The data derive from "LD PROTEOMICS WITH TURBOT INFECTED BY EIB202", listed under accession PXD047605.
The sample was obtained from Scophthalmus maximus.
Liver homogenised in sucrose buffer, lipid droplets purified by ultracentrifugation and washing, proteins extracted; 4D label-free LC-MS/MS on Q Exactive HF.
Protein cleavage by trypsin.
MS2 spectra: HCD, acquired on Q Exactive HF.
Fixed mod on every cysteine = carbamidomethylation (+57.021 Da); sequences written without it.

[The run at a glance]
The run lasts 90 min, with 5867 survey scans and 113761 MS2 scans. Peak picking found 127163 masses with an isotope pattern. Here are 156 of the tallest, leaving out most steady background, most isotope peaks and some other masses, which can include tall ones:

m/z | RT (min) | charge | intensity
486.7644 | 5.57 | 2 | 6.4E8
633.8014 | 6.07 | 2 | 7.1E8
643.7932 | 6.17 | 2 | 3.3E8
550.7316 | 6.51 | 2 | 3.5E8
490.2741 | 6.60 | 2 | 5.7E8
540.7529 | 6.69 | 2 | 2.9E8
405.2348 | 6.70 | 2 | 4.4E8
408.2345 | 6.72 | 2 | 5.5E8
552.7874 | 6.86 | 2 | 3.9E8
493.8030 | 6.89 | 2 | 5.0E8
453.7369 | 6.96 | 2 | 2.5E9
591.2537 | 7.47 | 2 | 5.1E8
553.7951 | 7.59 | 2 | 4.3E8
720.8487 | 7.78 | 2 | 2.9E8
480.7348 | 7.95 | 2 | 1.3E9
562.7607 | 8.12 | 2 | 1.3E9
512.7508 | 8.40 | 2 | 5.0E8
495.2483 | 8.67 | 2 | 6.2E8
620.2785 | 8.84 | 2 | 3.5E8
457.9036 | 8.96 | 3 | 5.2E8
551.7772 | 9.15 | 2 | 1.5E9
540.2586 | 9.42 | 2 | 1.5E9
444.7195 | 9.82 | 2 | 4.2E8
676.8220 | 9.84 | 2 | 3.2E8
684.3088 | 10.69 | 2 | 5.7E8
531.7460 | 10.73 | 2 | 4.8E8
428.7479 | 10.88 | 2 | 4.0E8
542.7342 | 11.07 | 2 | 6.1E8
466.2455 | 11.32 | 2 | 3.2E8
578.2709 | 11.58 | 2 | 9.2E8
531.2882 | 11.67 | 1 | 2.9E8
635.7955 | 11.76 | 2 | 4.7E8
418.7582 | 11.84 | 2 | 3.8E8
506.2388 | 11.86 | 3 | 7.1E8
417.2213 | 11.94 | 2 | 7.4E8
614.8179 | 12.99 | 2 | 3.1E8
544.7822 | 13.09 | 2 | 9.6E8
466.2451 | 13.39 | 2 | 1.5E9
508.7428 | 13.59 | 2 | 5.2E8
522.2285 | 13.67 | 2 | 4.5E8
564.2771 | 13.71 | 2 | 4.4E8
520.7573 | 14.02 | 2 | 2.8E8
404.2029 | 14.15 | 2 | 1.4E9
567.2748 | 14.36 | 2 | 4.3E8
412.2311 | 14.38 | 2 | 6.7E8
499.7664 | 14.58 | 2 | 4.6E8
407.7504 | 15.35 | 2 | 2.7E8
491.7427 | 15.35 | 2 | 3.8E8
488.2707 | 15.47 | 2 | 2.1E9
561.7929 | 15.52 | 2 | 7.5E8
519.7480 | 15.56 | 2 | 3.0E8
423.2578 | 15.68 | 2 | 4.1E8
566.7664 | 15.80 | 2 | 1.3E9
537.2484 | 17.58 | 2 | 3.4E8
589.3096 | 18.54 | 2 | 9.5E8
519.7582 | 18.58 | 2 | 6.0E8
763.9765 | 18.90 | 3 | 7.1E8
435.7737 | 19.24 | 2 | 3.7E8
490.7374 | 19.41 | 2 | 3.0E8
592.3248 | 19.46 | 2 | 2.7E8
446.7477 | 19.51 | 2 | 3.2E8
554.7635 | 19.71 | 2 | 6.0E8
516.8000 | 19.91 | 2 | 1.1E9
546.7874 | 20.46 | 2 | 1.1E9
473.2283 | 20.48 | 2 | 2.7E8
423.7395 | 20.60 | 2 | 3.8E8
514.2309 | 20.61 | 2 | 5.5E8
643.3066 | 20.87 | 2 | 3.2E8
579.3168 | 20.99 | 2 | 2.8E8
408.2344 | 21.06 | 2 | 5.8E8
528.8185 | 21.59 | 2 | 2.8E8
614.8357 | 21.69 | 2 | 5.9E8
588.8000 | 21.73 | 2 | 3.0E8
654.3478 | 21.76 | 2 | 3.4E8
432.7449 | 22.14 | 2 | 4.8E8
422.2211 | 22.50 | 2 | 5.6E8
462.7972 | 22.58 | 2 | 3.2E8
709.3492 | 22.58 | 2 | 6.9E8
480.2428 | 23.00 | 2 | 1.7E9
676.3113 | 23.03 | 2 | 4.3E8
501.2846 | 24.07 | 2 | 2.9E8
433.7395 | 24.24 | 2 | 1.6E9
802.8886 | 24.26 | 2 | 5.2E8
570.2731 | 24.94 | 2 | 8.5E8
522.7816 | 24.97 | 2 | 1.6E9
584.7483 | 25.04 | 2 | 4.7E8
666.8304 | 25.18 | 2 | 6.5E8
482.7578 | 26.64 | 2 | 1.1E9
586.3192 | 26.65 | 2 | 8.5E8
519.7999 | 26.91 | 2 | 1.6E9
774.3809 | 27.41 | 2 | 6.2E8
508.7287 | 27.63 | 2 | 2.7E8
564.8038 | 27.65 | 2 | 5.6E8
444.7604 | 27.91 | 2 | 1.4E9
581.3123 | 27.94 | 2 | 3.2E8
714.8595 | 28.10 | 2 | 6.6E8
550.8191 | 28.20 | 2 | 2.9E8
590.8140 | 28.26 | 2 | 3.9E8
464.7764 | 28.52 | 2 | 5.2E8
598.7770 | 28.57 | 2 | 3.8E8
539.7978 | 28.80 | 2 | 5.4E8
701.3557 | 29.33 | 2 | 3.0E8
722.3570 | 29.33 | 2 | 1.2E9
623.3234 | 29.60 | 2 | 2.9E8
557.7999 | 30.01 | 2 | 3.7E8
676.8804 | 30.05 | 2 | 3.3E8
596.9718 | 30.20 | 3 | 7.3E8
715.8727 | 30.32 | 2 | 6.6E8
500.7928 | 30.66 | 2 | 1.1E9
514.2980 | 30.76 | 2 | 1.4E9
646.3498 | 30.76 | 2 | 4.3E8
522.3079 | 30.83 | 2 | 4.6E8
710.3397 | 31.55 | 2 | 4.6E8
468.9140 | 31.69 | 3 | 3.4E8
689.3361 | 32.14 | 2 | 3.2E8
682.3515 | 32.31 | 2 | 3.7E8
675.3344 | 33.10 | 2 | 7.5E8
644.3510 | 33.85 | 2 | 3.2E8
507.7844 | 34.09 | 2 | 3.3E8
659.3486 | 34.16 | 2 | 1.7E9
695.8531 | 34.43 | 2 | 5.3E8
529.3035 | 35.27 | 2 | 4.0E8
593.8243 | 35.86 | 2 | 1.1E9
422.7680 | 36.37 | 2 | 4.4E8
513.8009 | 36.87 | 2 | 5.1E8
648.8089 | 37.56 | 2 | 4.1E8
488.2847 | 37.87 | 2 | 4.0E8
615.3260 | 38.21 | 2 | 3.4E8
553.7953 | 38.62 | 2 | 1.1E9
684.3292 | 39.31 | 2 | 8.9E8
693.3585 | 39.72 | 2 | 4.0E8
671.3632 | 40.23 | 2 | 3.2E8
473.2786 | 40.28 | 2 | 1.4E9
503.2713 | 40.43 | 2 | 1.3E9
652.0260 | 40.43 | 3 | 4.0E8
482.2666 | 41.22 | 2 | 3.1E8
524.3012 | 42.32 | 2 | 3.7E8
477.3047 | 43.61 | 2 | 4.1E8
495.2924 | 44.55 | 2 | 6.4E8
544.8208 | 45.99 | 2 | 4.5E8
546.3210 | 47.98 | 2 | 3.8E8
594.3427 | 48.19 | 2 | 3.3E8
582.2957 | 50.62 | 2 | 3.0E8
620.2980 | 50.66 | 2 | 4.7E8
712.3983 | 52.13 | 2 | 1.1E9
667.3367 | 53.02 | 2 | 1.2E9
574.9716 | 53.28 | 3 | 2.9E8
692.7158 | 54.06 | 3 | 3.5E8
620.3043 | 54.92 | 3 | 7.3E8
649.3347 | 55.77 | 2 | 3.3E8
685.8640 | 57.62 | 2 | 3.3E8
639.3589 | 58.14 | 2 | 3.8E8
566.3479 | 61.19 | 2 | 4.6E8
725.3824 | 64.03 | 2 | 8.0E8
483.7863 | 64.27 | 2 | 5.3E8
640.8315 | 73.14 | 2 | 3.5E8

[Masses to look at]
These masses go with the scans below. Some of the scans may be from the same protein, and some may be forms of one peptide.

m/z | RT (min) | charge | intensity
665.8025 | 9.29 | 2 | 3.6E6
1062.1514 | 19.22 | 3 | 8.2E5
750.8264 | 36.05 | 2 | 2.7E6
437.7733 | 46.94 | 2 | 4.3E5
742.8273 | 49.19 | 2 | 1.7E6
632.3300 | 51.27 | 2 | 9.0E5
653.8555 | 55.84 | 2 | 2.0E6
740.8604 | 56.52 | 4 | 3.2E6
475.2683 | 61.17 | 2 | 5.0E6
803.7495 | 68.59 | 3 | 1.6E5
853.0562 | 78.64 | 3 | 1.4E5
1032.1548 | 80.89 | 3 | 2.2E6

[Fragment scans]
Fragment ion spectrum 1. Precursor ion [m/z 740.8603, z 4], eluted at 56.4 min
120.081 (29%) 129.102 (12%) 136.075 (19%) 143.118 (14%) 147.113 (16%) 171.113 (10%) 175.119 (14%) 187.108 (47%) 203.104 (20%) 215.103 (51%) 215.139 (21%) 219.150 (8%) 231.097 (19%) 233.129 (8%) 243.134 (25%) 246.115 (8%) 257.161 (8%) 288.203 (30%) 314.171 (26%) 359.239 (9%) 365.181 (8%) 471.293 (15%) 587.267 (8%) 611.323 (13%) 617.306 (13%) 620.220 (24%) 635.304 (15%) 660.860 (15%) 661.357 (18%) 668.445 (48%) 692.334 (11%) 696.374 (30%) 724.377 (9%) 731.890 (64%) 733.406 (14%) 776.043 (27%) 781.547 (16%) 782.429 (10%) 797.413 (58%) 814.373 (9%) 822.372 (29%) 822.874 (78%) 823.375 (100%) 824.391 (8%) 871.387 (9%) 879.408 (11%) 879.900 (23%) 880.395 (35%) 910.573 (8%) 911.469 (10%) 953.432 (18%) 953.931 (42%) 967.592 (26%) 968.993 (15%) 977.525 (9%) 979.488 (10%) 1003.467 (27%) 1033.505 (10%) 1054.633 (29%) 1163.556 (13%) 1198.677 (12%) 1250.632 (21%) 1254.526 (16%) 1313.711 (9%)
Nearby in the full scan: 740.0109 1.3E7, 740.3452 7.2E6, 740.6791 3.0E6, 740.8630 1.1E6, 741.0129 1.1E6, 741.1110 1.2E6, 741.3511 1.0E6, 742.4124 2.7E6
Peptide call: LETSGFPYEDDIMAAVQNAHDGKPVQK
Confidence: very strong, 99%
From: Migration and invasion enhancer 1 (A0A8D3C8K9)
Peak annotations: 120.081 [immonium F], 129.102 [y1-H2O], 136.075 [immonium Y], 147.113 [y1], 215.139 [a2], 243.134 [b2], 257.161 [y2-H2O], 471.293 [y4], 611.323 [y11²⁺], 620.220 [int(PYEDD)], 635.304 [b6], 660.860 [y12²⁺], 661.357 [y12²⁺ M+1], 696.374 [y13²⁺], 731.890 [y14²⁺], 776.043 [y21³⁺], 797.413 [y15²⁺], 911.469 [y17²⁺], 1033.505 [y19²⁺], 1163.556 [y21²⁺], 1254.526 [b11]

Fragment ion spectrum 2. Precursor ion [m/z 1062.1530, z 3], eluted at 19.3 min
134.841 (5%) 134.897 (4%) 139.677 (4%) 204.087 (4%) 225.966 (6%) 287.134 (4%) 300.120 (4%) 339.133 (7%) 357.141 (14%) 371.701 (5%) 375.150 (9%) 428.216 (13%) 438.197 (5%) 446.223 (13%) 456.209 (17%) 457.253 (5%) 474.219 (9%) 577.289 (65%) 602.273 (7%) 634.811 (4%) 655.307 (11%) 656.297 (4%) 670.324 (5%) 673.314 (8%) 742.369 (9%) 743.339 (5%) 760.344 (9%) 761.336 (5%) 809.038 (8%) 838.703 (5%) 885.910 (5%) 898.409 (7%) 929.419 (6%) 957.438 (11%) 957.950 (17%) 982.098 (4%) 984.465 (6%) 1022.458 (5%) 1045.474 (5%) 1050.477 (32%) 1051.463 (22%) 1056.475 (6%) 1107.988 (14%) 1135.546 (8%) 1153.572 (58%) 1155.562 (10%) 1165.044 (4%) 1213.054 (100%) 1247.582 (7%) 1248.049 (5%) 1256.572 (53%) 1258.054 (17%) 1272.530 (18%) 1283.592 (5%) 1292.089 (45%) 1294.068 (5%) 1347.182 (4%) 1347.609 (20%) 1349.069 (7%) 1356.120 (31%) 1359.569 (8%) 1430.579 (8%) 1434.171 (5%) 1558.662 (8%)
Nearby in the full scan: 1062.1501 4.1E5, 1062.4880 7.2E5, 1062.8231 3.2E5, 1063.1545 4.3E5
Peptide call: ESTGVQASPLDGEGSGGSASAADPGAADREPGQR
Confidence: strong, 90%
From: glycogenin glucosyltransferase (GYG2, A0A8D3AAG3)
Peak annotations: 287.134 [int(QAS)], 300.120 [b3-H2O], 357.141 [b4-H2O], 371.701 [y6²⁺], 375.150 [b4], 446.223 [a5], 456.209 [b5-H2O], 457.253 [y4], 474.219 [b5], 577.289 [y11²⁺], 602.273 [b6], 634.811 [y12²⁺], 655.307 [b7-H2O], 656.297 [b7-NH3], 670.324 [y13²⁺], 673.314 [b7], 760.344 [b8], 957.438 [y21²⁺], 1050.477 [y23²⁺], 1056.475 [parent-NH3³⁺], 1107.988 [y24²⁺], 1135.546 [y11-H2O], 1153.572 [y11], 1213.054 [y26²⁺], 1247.582 [y27-H2O²⁺], 1248.049 [y27-NH3²⁺], 1256.572 [y27²⁺], 1283.592 [y28-NH3²⁺], 1292.089 [y28²⁺], 1347.609 [y29-NH3²⁺], 1356.120 [y29²⁺], 1434.171 [y31²⁺]

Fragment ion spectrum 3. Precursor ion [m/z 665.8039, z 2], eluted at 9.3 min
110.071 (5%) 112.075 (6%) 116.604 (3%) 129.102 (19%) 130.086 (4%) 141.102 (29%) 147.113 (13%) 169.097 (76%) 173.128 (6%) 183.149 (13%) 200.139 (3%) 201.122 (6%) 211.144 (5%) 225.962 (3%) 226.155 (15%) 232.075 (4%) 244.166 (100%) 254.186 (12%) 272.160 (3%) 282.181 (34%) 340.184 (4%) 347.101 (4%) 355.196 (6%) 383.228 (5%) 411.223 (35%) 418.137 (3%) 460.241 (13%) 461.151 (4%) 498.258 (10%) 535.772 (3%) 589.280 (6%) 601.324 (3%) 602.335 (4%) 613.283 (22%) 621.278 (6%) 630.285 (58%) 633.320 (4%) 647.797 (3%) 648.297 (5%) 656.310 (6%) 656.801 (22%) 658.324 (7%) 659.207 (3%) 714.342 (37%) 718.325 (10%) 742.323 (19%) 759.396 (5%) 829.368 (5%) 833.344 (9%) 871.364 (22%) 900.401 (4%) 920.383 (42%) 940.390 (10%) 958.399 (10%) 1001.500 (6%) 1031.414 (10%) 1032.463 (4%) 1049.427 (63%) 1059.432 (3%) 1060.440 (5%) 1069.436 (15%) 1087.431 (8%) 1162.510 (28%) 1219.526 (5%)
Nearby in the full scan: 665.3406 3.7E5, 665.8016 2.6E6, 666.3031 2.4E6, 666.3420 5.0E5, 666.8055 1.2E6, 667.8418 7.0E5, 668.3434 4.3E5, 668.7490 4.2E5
Peptide call: APIESEDSEPEK
Confidence: moderate, 70%
Alternatives: APIESEDSEEPK (very weak, 25%)
From: Putative claspin isoform 2 (SMAX5B_015709, A0A2U9D0G3), if the peptide is right
Peak annotations for the leading candidate: 129.102 [y1-H2O], 130.086 [y1-NH3], 141.102 [a2], 147.113 [y1], 169.097 [b2], 183.149 [int(PI-CO)], 211.144 [int(PI)], 254.186 [a3], 282.181 [b3], 340.184 [int(PIE)], 355.196 [y3-H2O], 383.228 [a4], 411.223 [b4], 461.151 [int(ESED)], 498.258 [b5], 589.280 [y5], 621.278 [y11-H2O²⁺], 630.285 [y11²⁺], 656.801 [parent-H2O²⁺], 742.323 [b7], 833.344 [y7], 920.383 [y8], 940.390 [b9-H2O], 958.399 [b9], 1031.414 [y9-H2O], 1049.427 [y9], 1162.510 [y10]

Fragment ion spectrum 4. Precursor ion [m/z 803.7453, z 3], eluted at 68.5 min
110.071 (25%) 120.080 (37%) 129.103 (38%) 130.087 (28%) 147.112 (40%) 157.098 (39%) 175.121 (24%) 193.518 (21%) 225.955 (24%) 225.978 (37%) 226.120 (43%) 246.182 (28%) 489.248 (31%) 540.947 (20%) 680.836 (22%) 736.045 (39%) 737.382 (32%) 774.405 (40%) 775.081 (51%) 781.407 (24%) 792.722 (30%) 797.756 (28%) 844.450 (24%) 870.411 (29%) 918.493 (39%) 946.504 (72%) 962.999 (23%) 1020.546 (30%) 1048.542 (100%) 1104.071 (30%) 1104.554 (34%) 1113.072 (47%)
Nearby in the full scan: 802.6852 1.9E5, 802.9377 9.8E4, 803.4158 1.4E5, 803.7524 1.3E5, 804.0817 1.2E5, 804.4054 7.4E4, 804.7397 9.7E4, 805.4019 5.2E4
Peptide call: SPQ[Deamidated]GFGFTIIGGDRPDEFLQVK
Confidence: moderate, 80%
Alternatives: SPQGFGFTIIGGDRPDEFLQVK with an M+1 precursor (very weak, 10%)
From: Membrane-associated guanylate kinase, WW and PDZ domain-containing protein 3 (magi3a, A0A8D3BGM1)
Peak annotations for the leading candidate: 120.080 [immonium F], 129.103 [y1-H2O], 130.087 [y1-NH3], 147.112 [y1], 157.098 [a2], 246.182 [y2], 680.836 [y12²⁺], 737.382 [y13²⁺], 844.450 [y15²⁺], 946.504 [y17²⁺], 1048.542 [y19²⁺], 1104.071 [y20-H2O²⁺], 1104.554 [y20-NH3²⁺], 1113.072 [y20²⁺]

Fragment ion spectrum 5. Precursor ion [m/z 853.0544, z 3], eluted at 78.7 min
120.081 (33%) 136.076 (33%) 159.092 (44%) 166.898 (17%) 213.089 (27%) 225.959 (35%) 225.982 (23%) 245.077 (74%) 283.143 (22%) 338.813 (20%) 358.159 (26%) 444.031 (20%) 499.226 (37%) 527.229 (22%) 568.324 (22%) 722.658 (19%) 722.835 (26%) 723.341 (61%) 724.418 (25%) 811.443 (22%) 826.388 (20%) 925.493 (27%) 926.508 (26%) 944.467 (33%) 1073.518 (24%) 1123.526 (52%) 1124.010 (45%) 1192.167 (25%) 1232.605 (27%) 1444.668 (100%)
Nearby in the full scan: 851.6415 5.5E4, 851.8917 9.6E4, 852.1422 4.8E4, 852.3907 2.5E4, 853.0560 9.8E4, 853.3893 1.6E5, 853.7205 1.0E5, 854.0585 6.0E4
Peptide call: DELSAAPDAGWPDCFNSGVFVFR
Confidence: strong, 90%
From: glycogenin glucosyltransferase (GYG2, A0A8D3AAG3)
Peak annotations: 120.081 [immonium F], 159.092 [immonium W], 213.089 [int(PD)], 245.077 [b2], 358.159 [b3], 568.324 [y4], 722.835 [y12²⁺], 724.418 [y6], 811.443 [y7], 925.493 [y8], 1232.605 [y10], 1444.668 [y12]

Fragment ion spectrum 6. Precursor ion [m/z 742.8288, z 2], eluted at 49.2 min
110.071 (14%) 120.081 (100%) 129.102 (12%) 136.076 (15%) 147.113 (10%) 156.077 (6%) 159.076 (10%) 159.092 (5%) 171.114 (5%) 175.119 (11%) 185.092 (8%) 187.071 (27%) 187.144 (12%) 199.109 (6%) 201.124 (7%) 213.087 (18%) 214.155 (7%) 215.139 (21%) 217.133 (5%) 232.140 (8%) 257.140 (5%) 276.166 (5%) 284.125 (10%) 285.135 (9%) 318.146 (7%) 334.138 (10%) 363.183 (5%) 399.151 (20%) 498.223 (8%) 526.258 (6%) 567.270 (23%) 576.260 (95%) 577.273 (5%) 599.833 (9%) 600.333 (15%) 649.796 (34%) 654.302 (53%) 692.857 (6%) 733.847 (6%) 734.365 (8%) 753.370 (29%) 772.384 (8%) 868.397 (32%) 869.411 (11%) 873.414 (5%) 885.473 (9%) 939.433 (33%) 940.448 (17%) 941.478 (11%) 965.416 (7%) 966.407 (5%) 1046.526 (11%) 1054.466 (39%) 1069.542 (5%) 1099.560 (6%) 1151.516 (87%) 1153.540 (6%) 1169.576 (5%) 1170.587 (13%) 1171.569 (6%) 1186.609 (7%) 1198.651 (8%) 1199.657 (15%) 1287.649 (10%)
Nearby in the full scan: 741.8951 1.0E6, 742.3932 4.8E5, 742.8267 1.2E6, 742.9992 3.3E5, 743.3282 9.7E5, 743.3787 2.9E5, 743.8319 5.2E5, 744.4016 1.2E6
Peptide call: GEFPDADVSGFMGR
Confidence: very strong, 99%
From: Migration and invasion enhancer 1 (A0A8D3C8K9)
Peak annotations: 120.081 [immonium F], 159.076 [a2], 175.119 [y1], 185.092 [int(PD-CO)], 187.071 [b2], 213.087 [int(PD)], 232.140 [y2], 284.125 [int(PDA)], 334.138 [b3], 363.183 [y3], 399.151 [int(PDAD)], 498.223 [int(PDADV)], 567.270 [y5], 576.260 [y11²⁺], 649.796 [y12²⁺], 654.302 [y6], 753.370 [y7], 868.397 [y8], 939.433 [y9], 1054.466 [y10], 1151.516 [y11]

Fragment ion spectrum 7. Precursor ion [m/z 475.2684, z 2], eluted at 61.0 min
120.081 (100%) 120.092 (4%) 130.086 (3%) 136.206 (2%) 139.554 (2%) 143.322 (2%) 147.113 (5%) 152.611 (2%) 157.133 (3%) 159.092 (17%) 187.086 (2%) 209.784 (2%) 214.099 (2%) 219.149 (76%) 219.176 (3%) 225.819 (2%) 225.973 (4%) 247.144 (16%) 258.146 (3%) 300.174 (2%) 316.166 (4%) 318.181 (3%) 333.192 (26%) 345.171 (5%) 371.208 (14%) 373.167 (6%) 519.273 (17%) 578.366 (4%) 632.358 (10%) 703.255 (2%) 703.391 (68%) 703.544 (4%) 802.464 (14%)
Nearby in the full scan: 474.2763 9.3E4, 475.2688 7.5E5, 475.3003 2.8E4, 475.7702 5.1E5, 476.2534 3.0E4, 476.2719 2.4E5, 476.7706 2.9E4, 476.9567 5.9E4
Peptide call: FVALWWK
Confidence: very strong, 99%
From: glycogenin glucosyltransferase (GYG2, A0A8D3AAG3)
Peak annotations: 120.081 [immonium F], 130.086 [y1-NH3], 147.113 [y1], 159.092 [immonium W], 219.149 [a2], 247.144 [b2], 300.174 [b3-H2O], 316.166 [y2-NH3], 318.181 [b3], 333.192 [y2], 345.171 [int(WW-CO)], 371.208 [int(ALW)], 373.167 [int(WW)], 519.273 [y3], 632.358 [y4], 703.391 [y5], 802.464 [y6]

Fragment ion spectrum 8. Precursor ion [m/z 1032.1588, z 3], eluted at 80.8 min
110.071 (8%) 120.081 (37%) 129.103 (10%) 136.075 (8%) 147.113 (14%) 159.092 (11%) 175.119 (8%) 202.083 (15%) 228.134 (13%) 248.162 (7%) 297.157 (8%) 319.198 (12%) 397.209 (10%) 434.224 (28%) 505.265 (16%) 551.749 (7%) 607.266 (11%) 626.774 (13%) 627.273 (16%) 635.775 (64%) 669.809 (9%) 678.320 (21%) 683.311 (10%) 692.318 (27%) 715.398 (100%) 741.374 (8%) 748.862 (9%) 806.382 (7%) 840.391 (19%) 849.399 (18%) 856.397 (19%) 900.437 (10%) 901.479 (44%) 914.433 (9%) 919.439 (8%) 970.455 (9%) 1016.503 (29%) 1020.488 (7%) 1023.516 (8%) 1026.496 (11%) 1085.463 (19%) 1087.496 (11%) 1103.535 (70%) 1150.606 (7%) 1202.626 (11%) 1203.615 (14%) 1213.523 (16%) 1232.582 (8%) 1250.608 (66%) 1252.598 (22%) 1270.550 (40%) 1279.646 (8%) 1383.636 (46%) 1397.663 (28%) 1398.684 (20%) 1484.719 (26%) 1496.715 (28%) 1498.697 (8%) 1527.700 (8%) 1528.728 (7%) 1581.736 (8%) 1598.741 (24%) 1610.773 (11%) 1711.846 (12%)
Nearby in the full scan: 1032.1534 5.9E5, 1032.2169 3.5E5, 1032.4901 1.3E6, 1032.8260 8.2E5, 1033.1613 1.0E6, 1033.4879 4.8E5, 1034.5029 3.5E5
Peptide call: ALQHGSFDGGDQGLLNSFFSDWPLADATK
Confidence: very strong, 99%
From: glycogenin glucosyltransferase (GYG2, A0A8D3AAG3)
Peak annotations: 110.071 [immonium H], 120.081 [immonium F], 129.103 [y1-H2O], 147.113 [y1], 159.092 [immonium W], 202.083 [int(NS)], 228.134 [int(LN)], 248.162 [y2], 319.198 [y3], 397.209 [int(PLAD)], 434.224 [y4], 505.265 [y5], 607.266 [b12²⁺], 626.774 [b13-H2O²⁺], 627.273 [b13-NH3²⁺], 635.775 [b13²⁺], 683.311 [b14-H2O²⁺], 692.318 [b14²⁺], 715.398 [y7], 741.374 [b7], 748.862 [b15²⁺], 840.391 [b17-H2O²⁺], 849.399 [b17²⁺], 856.397 [b8], 901.479 [y8], 914.433 [b18-NH3²⁺], 970.455 [b10], 1016.503 [y9], 1026.496 [parent-NH3³⁺], 1085.463 [b11], 1103.535 [y10], 1213.523 [b12], 1232.582 [y11-H2O], 1250.608 [y11], 1270.550 [b13], 1383.636 [b14], 1397.663 [y12], 1484.719 [y13], 1496.715 [b15], 1581.736 [y14-NH3], 1598.741 [y14], 1610.773 [b16], 1711.846 [y15]

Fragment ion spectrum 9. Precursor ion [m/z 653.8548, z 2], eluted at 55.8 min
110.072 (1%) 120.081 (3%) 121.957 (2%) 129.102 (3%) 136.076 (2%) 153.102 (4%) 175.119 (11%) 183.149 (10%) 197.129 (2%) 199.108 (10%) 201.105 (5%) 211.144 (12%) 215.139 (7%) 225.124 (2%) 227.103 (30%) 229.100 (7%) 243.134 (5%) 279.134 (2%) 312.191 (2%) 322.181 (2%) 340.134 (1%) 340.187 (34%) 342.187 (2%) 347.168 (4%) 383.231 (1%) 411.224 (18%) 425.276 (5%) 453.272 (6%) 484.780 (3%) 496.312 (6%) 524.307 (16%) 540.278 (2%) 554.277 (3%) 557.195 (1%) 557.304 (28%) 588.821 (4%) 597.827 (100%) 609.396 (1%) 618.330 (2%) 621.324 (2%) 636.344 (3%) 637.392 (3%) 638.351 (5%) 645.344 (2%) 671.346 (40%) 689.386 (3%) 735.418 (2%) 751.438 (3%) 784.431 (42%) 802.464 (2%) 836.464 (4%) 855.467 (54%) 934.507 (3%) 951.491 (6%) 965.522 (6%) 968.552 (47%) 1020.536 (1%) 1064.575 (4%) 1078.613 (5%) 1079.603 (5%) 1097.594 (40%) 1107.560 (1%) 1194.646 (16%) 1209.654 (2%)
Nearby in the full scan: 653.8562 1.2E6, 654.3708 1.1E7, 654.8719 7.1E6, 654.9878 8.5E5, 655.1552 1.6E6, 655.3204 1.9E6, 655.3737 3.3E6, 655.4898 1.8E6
Peptide call: ELLDTVNTVFR
Confidence: strong, 90%
From: Programmed cell death 10a (LOC118299290, A0A8D3BFH8)
Peak annotations: 120.081 [immonium F], 175.119 [y1], 215.139 [a2], 225.124 [b2-H2O], 243.134 [b2], 554.277 [b5-H2O], 618.330 [y5-H2O], 636.344 [y5], 645.344 [parent-NH3²⁺], 735.418 [y6], 836.464 [y7], 951.491 [y8], 1064.575 [y9]
Probable second peptide in the scan: IPELAINPLGDR, charge 2, m/z 654.37; its peaks: 211.144 [b2], 340.187 [b3], 347.168 [y3], 453.272 [b4], 524.307 [b5], 557.304 [y5], 637.392 [b6], 671.346 [y6], 751.438 [b7], 784.431 [y7], 855.467 [y8], 968.552 [y9], 1097.594 [y10], 1194.646 [y11]

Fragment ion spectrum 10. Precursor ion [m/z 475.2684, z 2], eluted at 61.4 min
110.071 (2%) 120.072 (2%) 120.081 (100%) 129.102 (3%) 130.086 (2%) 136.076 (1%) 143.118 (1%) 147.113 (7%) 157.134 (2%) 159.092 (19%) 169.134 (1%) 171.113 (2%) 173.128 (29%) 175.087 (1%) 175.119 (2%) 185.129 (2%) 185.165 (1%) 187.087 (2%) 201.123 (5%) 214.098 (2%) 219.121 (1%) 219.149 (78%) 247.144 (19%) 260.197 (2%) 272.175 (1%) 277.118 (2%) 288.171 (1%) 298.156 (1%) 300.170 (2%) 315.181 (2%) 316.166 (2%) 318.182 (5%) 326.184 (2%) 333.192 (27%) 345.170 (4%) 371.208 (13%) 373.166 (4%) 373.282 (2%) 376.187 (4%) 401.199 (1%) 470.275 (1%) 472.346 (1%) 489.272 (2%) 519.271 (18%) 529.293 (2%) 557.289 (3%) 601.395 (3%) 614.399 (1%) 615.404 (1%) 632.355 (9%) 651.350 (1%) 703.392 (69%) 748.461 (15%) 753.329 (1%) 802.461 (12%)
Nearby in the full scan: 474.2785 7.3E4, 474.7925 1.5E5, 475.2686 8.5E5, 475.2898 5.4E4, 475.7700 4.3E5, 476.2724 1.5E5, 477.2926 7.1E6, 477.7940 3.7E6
The same precursor as scan 7 and at about the same time. The peaks in common include scan 7's b2, b3, y1, y2, y3, y4, y5 and y6.
Peptide call: FVALWWK
Confidence: very strong, 99%
From: glycogenin glucosyltransferase (GYG2, A0A8D3AAG3)
Peak annotations: 120.081 [immonium F], 129.102 [y1-H2O], 130.086 [y1-NH3], 143.118 [int(VA-CO)], 147.113 [y1], 157.134 [int(AL-CO)], 159.092 [immonium W], 171.113 [int(VA)], 185.129 [int(AL)], 219.149 [a2], 247.144 [b2], 300.170 [b3-H2O], 315.181 [y2-H2O], 316.166 [y2-NH3], 318.182 [b3], 333.192 [y2], 345.170 [int(WW-CO)], 371.208 [int(ALW)], 373.166 [int(WW)], 470.275 [int(VALW)], 519.271 [y3], 557.289 [int(ALWW)], 632.355 [y4], 703.392 [y5], 802.461 [y6]

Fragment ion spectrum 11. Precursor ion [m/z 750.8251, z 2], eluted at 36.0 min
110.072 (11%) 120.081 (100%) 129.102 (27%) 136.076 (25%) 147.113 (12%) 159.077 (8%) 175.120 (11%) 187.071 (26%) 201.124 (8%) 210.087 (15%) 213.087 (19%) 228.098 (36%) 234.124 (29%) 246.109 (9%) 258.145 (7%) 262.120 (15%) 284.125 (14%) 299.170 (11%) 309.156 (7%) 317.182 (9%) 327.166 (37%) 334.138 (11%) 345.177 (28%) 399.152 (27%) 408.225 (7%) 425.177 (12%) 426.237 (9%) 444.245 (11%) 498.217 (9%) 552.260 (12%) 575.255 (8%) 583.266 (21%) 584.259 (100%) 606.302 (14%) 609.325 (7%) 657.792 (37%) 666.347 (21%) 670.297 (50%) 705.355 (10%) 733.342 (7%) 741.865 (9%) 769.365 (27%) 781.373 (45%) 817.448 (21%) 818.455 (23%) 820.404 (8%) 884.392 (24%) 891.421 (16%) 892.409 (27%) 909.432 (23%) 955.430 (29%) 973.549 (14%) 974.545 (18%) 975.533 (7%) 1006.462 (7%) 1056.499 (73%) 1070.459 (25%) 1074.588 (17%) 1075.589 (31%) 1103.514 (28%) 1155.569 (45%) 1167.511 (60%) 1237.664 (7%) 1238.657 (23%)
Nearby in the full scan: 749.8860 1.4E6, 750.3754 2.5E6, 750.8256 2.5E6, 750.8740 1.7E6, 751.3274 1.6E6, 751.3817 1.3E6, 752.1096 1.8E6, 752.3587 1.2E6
Compared with scan 6, this peptide measures about 15.99 Da heavier. The peaks in common include that scan's b2, b3 and y1. Shifted by that mass: that scan's y5 to 583.266, y6 to 670.297, y7 to 769.365, y8 to 884.392, y9 to 955.430.
Peptide call: GEFPDADVSGFM[Oxidation]GR
Confidence: very strong, 99%
From: Migration and invasion enhancer 1 (A0A8D3C8K9)
Peak annotations: 120.081 [immonium F], 159.077 [a2], 175.120 [y1], 187.071 [b2], 284.125 [int(PDA)], 334.138 [b3], 399.152 [int(PDAD)], 498.217 [int(PDADV)], 552.260 [y11-CH4SO²⁺], 575.255 [y11-H2O²⁺], 583.266 [y5], 584.259 [y11²⁺], 606.302 [y6-CH4SO], 657.792 [y12²⁺], 670.297 [y6], 769.365 [y7], 884.392 [y8], 955.430 [y9], 1006.462 [y10-CH4SO], 1070.459 [y10], 1103.514 [y11-CH4SO], 1167.511 [y11]
Probable second peptide in the scan: GSTVVFQDGSFVEK, charge 2, m/z 750.37; its peaks: 147.113 [y1], 246.109 [b3], 345.177 [b4], 444.245 [b5], 609.325 [y5], 666.347 [y6], 781.373 [y7], 891.421 [b9], 909.432 [y8], 1056.499 [y9], 1155.569 [y10]

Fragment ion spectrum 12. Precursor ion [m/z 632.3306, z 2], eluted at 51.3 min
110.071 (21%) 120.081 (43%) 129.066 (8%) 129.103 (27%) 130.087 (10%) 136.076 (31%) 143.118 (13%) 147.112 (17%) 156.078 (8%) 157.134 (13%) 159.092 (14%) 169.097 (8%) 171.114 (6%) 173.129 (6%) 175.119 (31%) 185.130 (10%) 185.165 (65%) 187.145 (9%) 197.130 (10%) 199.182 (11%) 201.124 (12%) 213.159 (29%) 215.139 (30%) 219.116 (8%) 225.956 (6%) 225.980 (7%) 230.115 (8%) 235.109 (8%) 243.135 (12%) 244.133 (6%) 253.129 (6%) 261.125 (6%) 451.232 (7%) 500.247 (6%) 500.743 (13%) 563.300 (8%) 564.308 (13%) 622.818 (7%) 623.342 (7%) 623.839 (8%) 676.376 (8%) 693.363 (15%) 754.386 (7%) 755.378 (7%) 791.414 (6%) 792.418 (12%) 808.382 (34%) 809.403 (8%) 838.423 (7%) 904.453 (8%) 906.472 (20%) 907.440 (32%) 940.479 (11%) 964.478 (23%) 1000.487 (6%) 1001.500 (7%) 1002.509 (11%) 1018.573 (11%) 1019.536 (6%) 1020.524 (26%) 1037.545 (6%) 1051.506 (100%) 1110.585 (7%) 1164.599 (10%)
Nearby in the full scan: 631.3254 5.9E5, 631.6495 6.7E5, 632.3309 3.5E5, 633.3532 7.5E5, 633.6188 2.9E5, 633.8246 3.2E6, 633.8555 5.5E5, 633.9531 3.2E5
Peptide call: VLSGVDELFER
Confidence: very strong, 99%
From: glycogenin glucosyltransferase (GYG2, A0A8D3AAG3)
Peak annotations: 120.081 [immonium F], 173.129 [int(LS-CO)], 175.119 [y1], 185.165 [a2], 201.124 [int(LS)], 213.159 [b2], 215.139 [int(EL-CO)], 243.135 [int(EL)], 451.232 [y3], 564.308 [y4], 693.363 [y5], 808.382 [y6], 907.440 [y7], 964.478 [y8], 1051.506 [y9], 1164.599 [y10]

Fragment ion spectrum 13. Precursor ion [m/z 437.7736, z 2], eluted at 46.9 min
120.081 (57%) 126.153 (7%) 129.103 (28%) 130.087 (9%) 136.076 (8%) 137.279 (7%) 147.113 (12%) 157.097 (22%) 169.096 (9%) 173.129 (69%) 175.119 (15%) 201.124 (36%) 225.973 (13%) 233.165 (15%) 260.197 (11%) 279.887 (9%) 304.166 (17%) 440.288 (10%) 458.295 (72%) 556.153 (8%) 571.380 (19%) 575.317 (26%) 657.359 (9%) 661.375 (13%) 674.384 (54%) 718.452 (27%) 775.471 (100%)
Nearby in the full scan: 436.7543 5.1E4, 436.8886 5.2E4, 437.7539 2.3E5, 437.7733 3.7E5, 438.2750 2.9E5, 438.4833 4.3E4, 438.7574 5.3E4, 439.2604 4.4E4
Peptide call: VGFLPTIK
Confidence: very strong, 99%
From: Programmed cell death 10a (LOC118299290, A0A8D3BFH8)
Peak annotations: 120.081 [immonium F], 129.103 [a2], 130.087 [y1-NH3], 147.113 [y1], 157.097 [b2], 260.197 [y2], 304.166 [b3], 440.288 [y4-H2O], 458.295 [y4], 571.380 [y5], 718.452 [y6], 775.471 [y7]

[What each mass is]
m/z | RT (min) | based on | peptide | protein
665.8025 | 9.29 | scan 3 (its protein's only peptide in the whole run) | APIESEDSEPEK (uncertain) | Putative claspin isoform 2 (A0A2U9D0G3), if the peptide is right (rests on one peptide)
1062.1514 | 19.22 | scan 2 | ESTGVQASPLDGEGSGGSASAADPGAADREPGQR | GYG2
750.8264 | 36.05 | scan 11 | GEFPDADVSGFM[Oxidation]GR | Migration and invasion enhancer 1 (A0A8D3C8K9)
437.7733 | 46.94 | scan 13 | VGFLPTIK | Programmed cell death 10a (A0A8D3BFH8)
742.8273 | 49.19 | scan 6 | GEFPDADVSGFMGR | Migration and invasion enhancer 1 (A0A8D3C8K9)
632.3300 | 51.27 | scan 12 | VLSGVDELFER | GYG2
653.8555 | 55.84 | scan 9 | ELLDTVNTVFR | Programmed cell death 10a (A0A8D3BFH8)
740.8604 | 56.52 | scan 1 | LETSGFPYEDDIMAAVQNAHDGKPVQK | Migration and invasion enhancer 1 (A0A8D3C8K9)
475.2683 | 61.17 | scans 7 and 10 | FVALWWK | GYG2
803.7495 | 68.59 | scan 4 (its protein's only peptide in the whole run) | SPQ[Deamidated]GFGFTIIGGDRPDEFLQVK (uncertain) | magi3a (rests on one peptide)
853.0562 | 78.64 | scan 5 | DELSAAPDAGWPDCFNSGVFVFR | GYG2
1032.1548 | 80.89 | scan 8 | ALQHGSFDGGDQGLLNSFFSDWPLADATK | GYG2

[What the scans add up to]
- Scans 1, 6 and 11: 2 peptides of Migration and invasion enhancer 1 (A0A8D3C8K9). These scans cover residues 27-40 and 57-83 of its 94 residues.
- Scans 2, 5, 7, 8, 10 and 12: 5 peptides of glycogenin glucosyltransferase (GYG2, A0A8D3AAG3). These scans cover residues 118-151, 164-192, 248-254 and 347-380 of its 411 residues.
- Scans 9 and 13: 2 peptides of Programmed cell death 10a (LOC118299290, A0A8D3BFH8). These scans cover residues 225-232 and 240-250 of its 329 residues.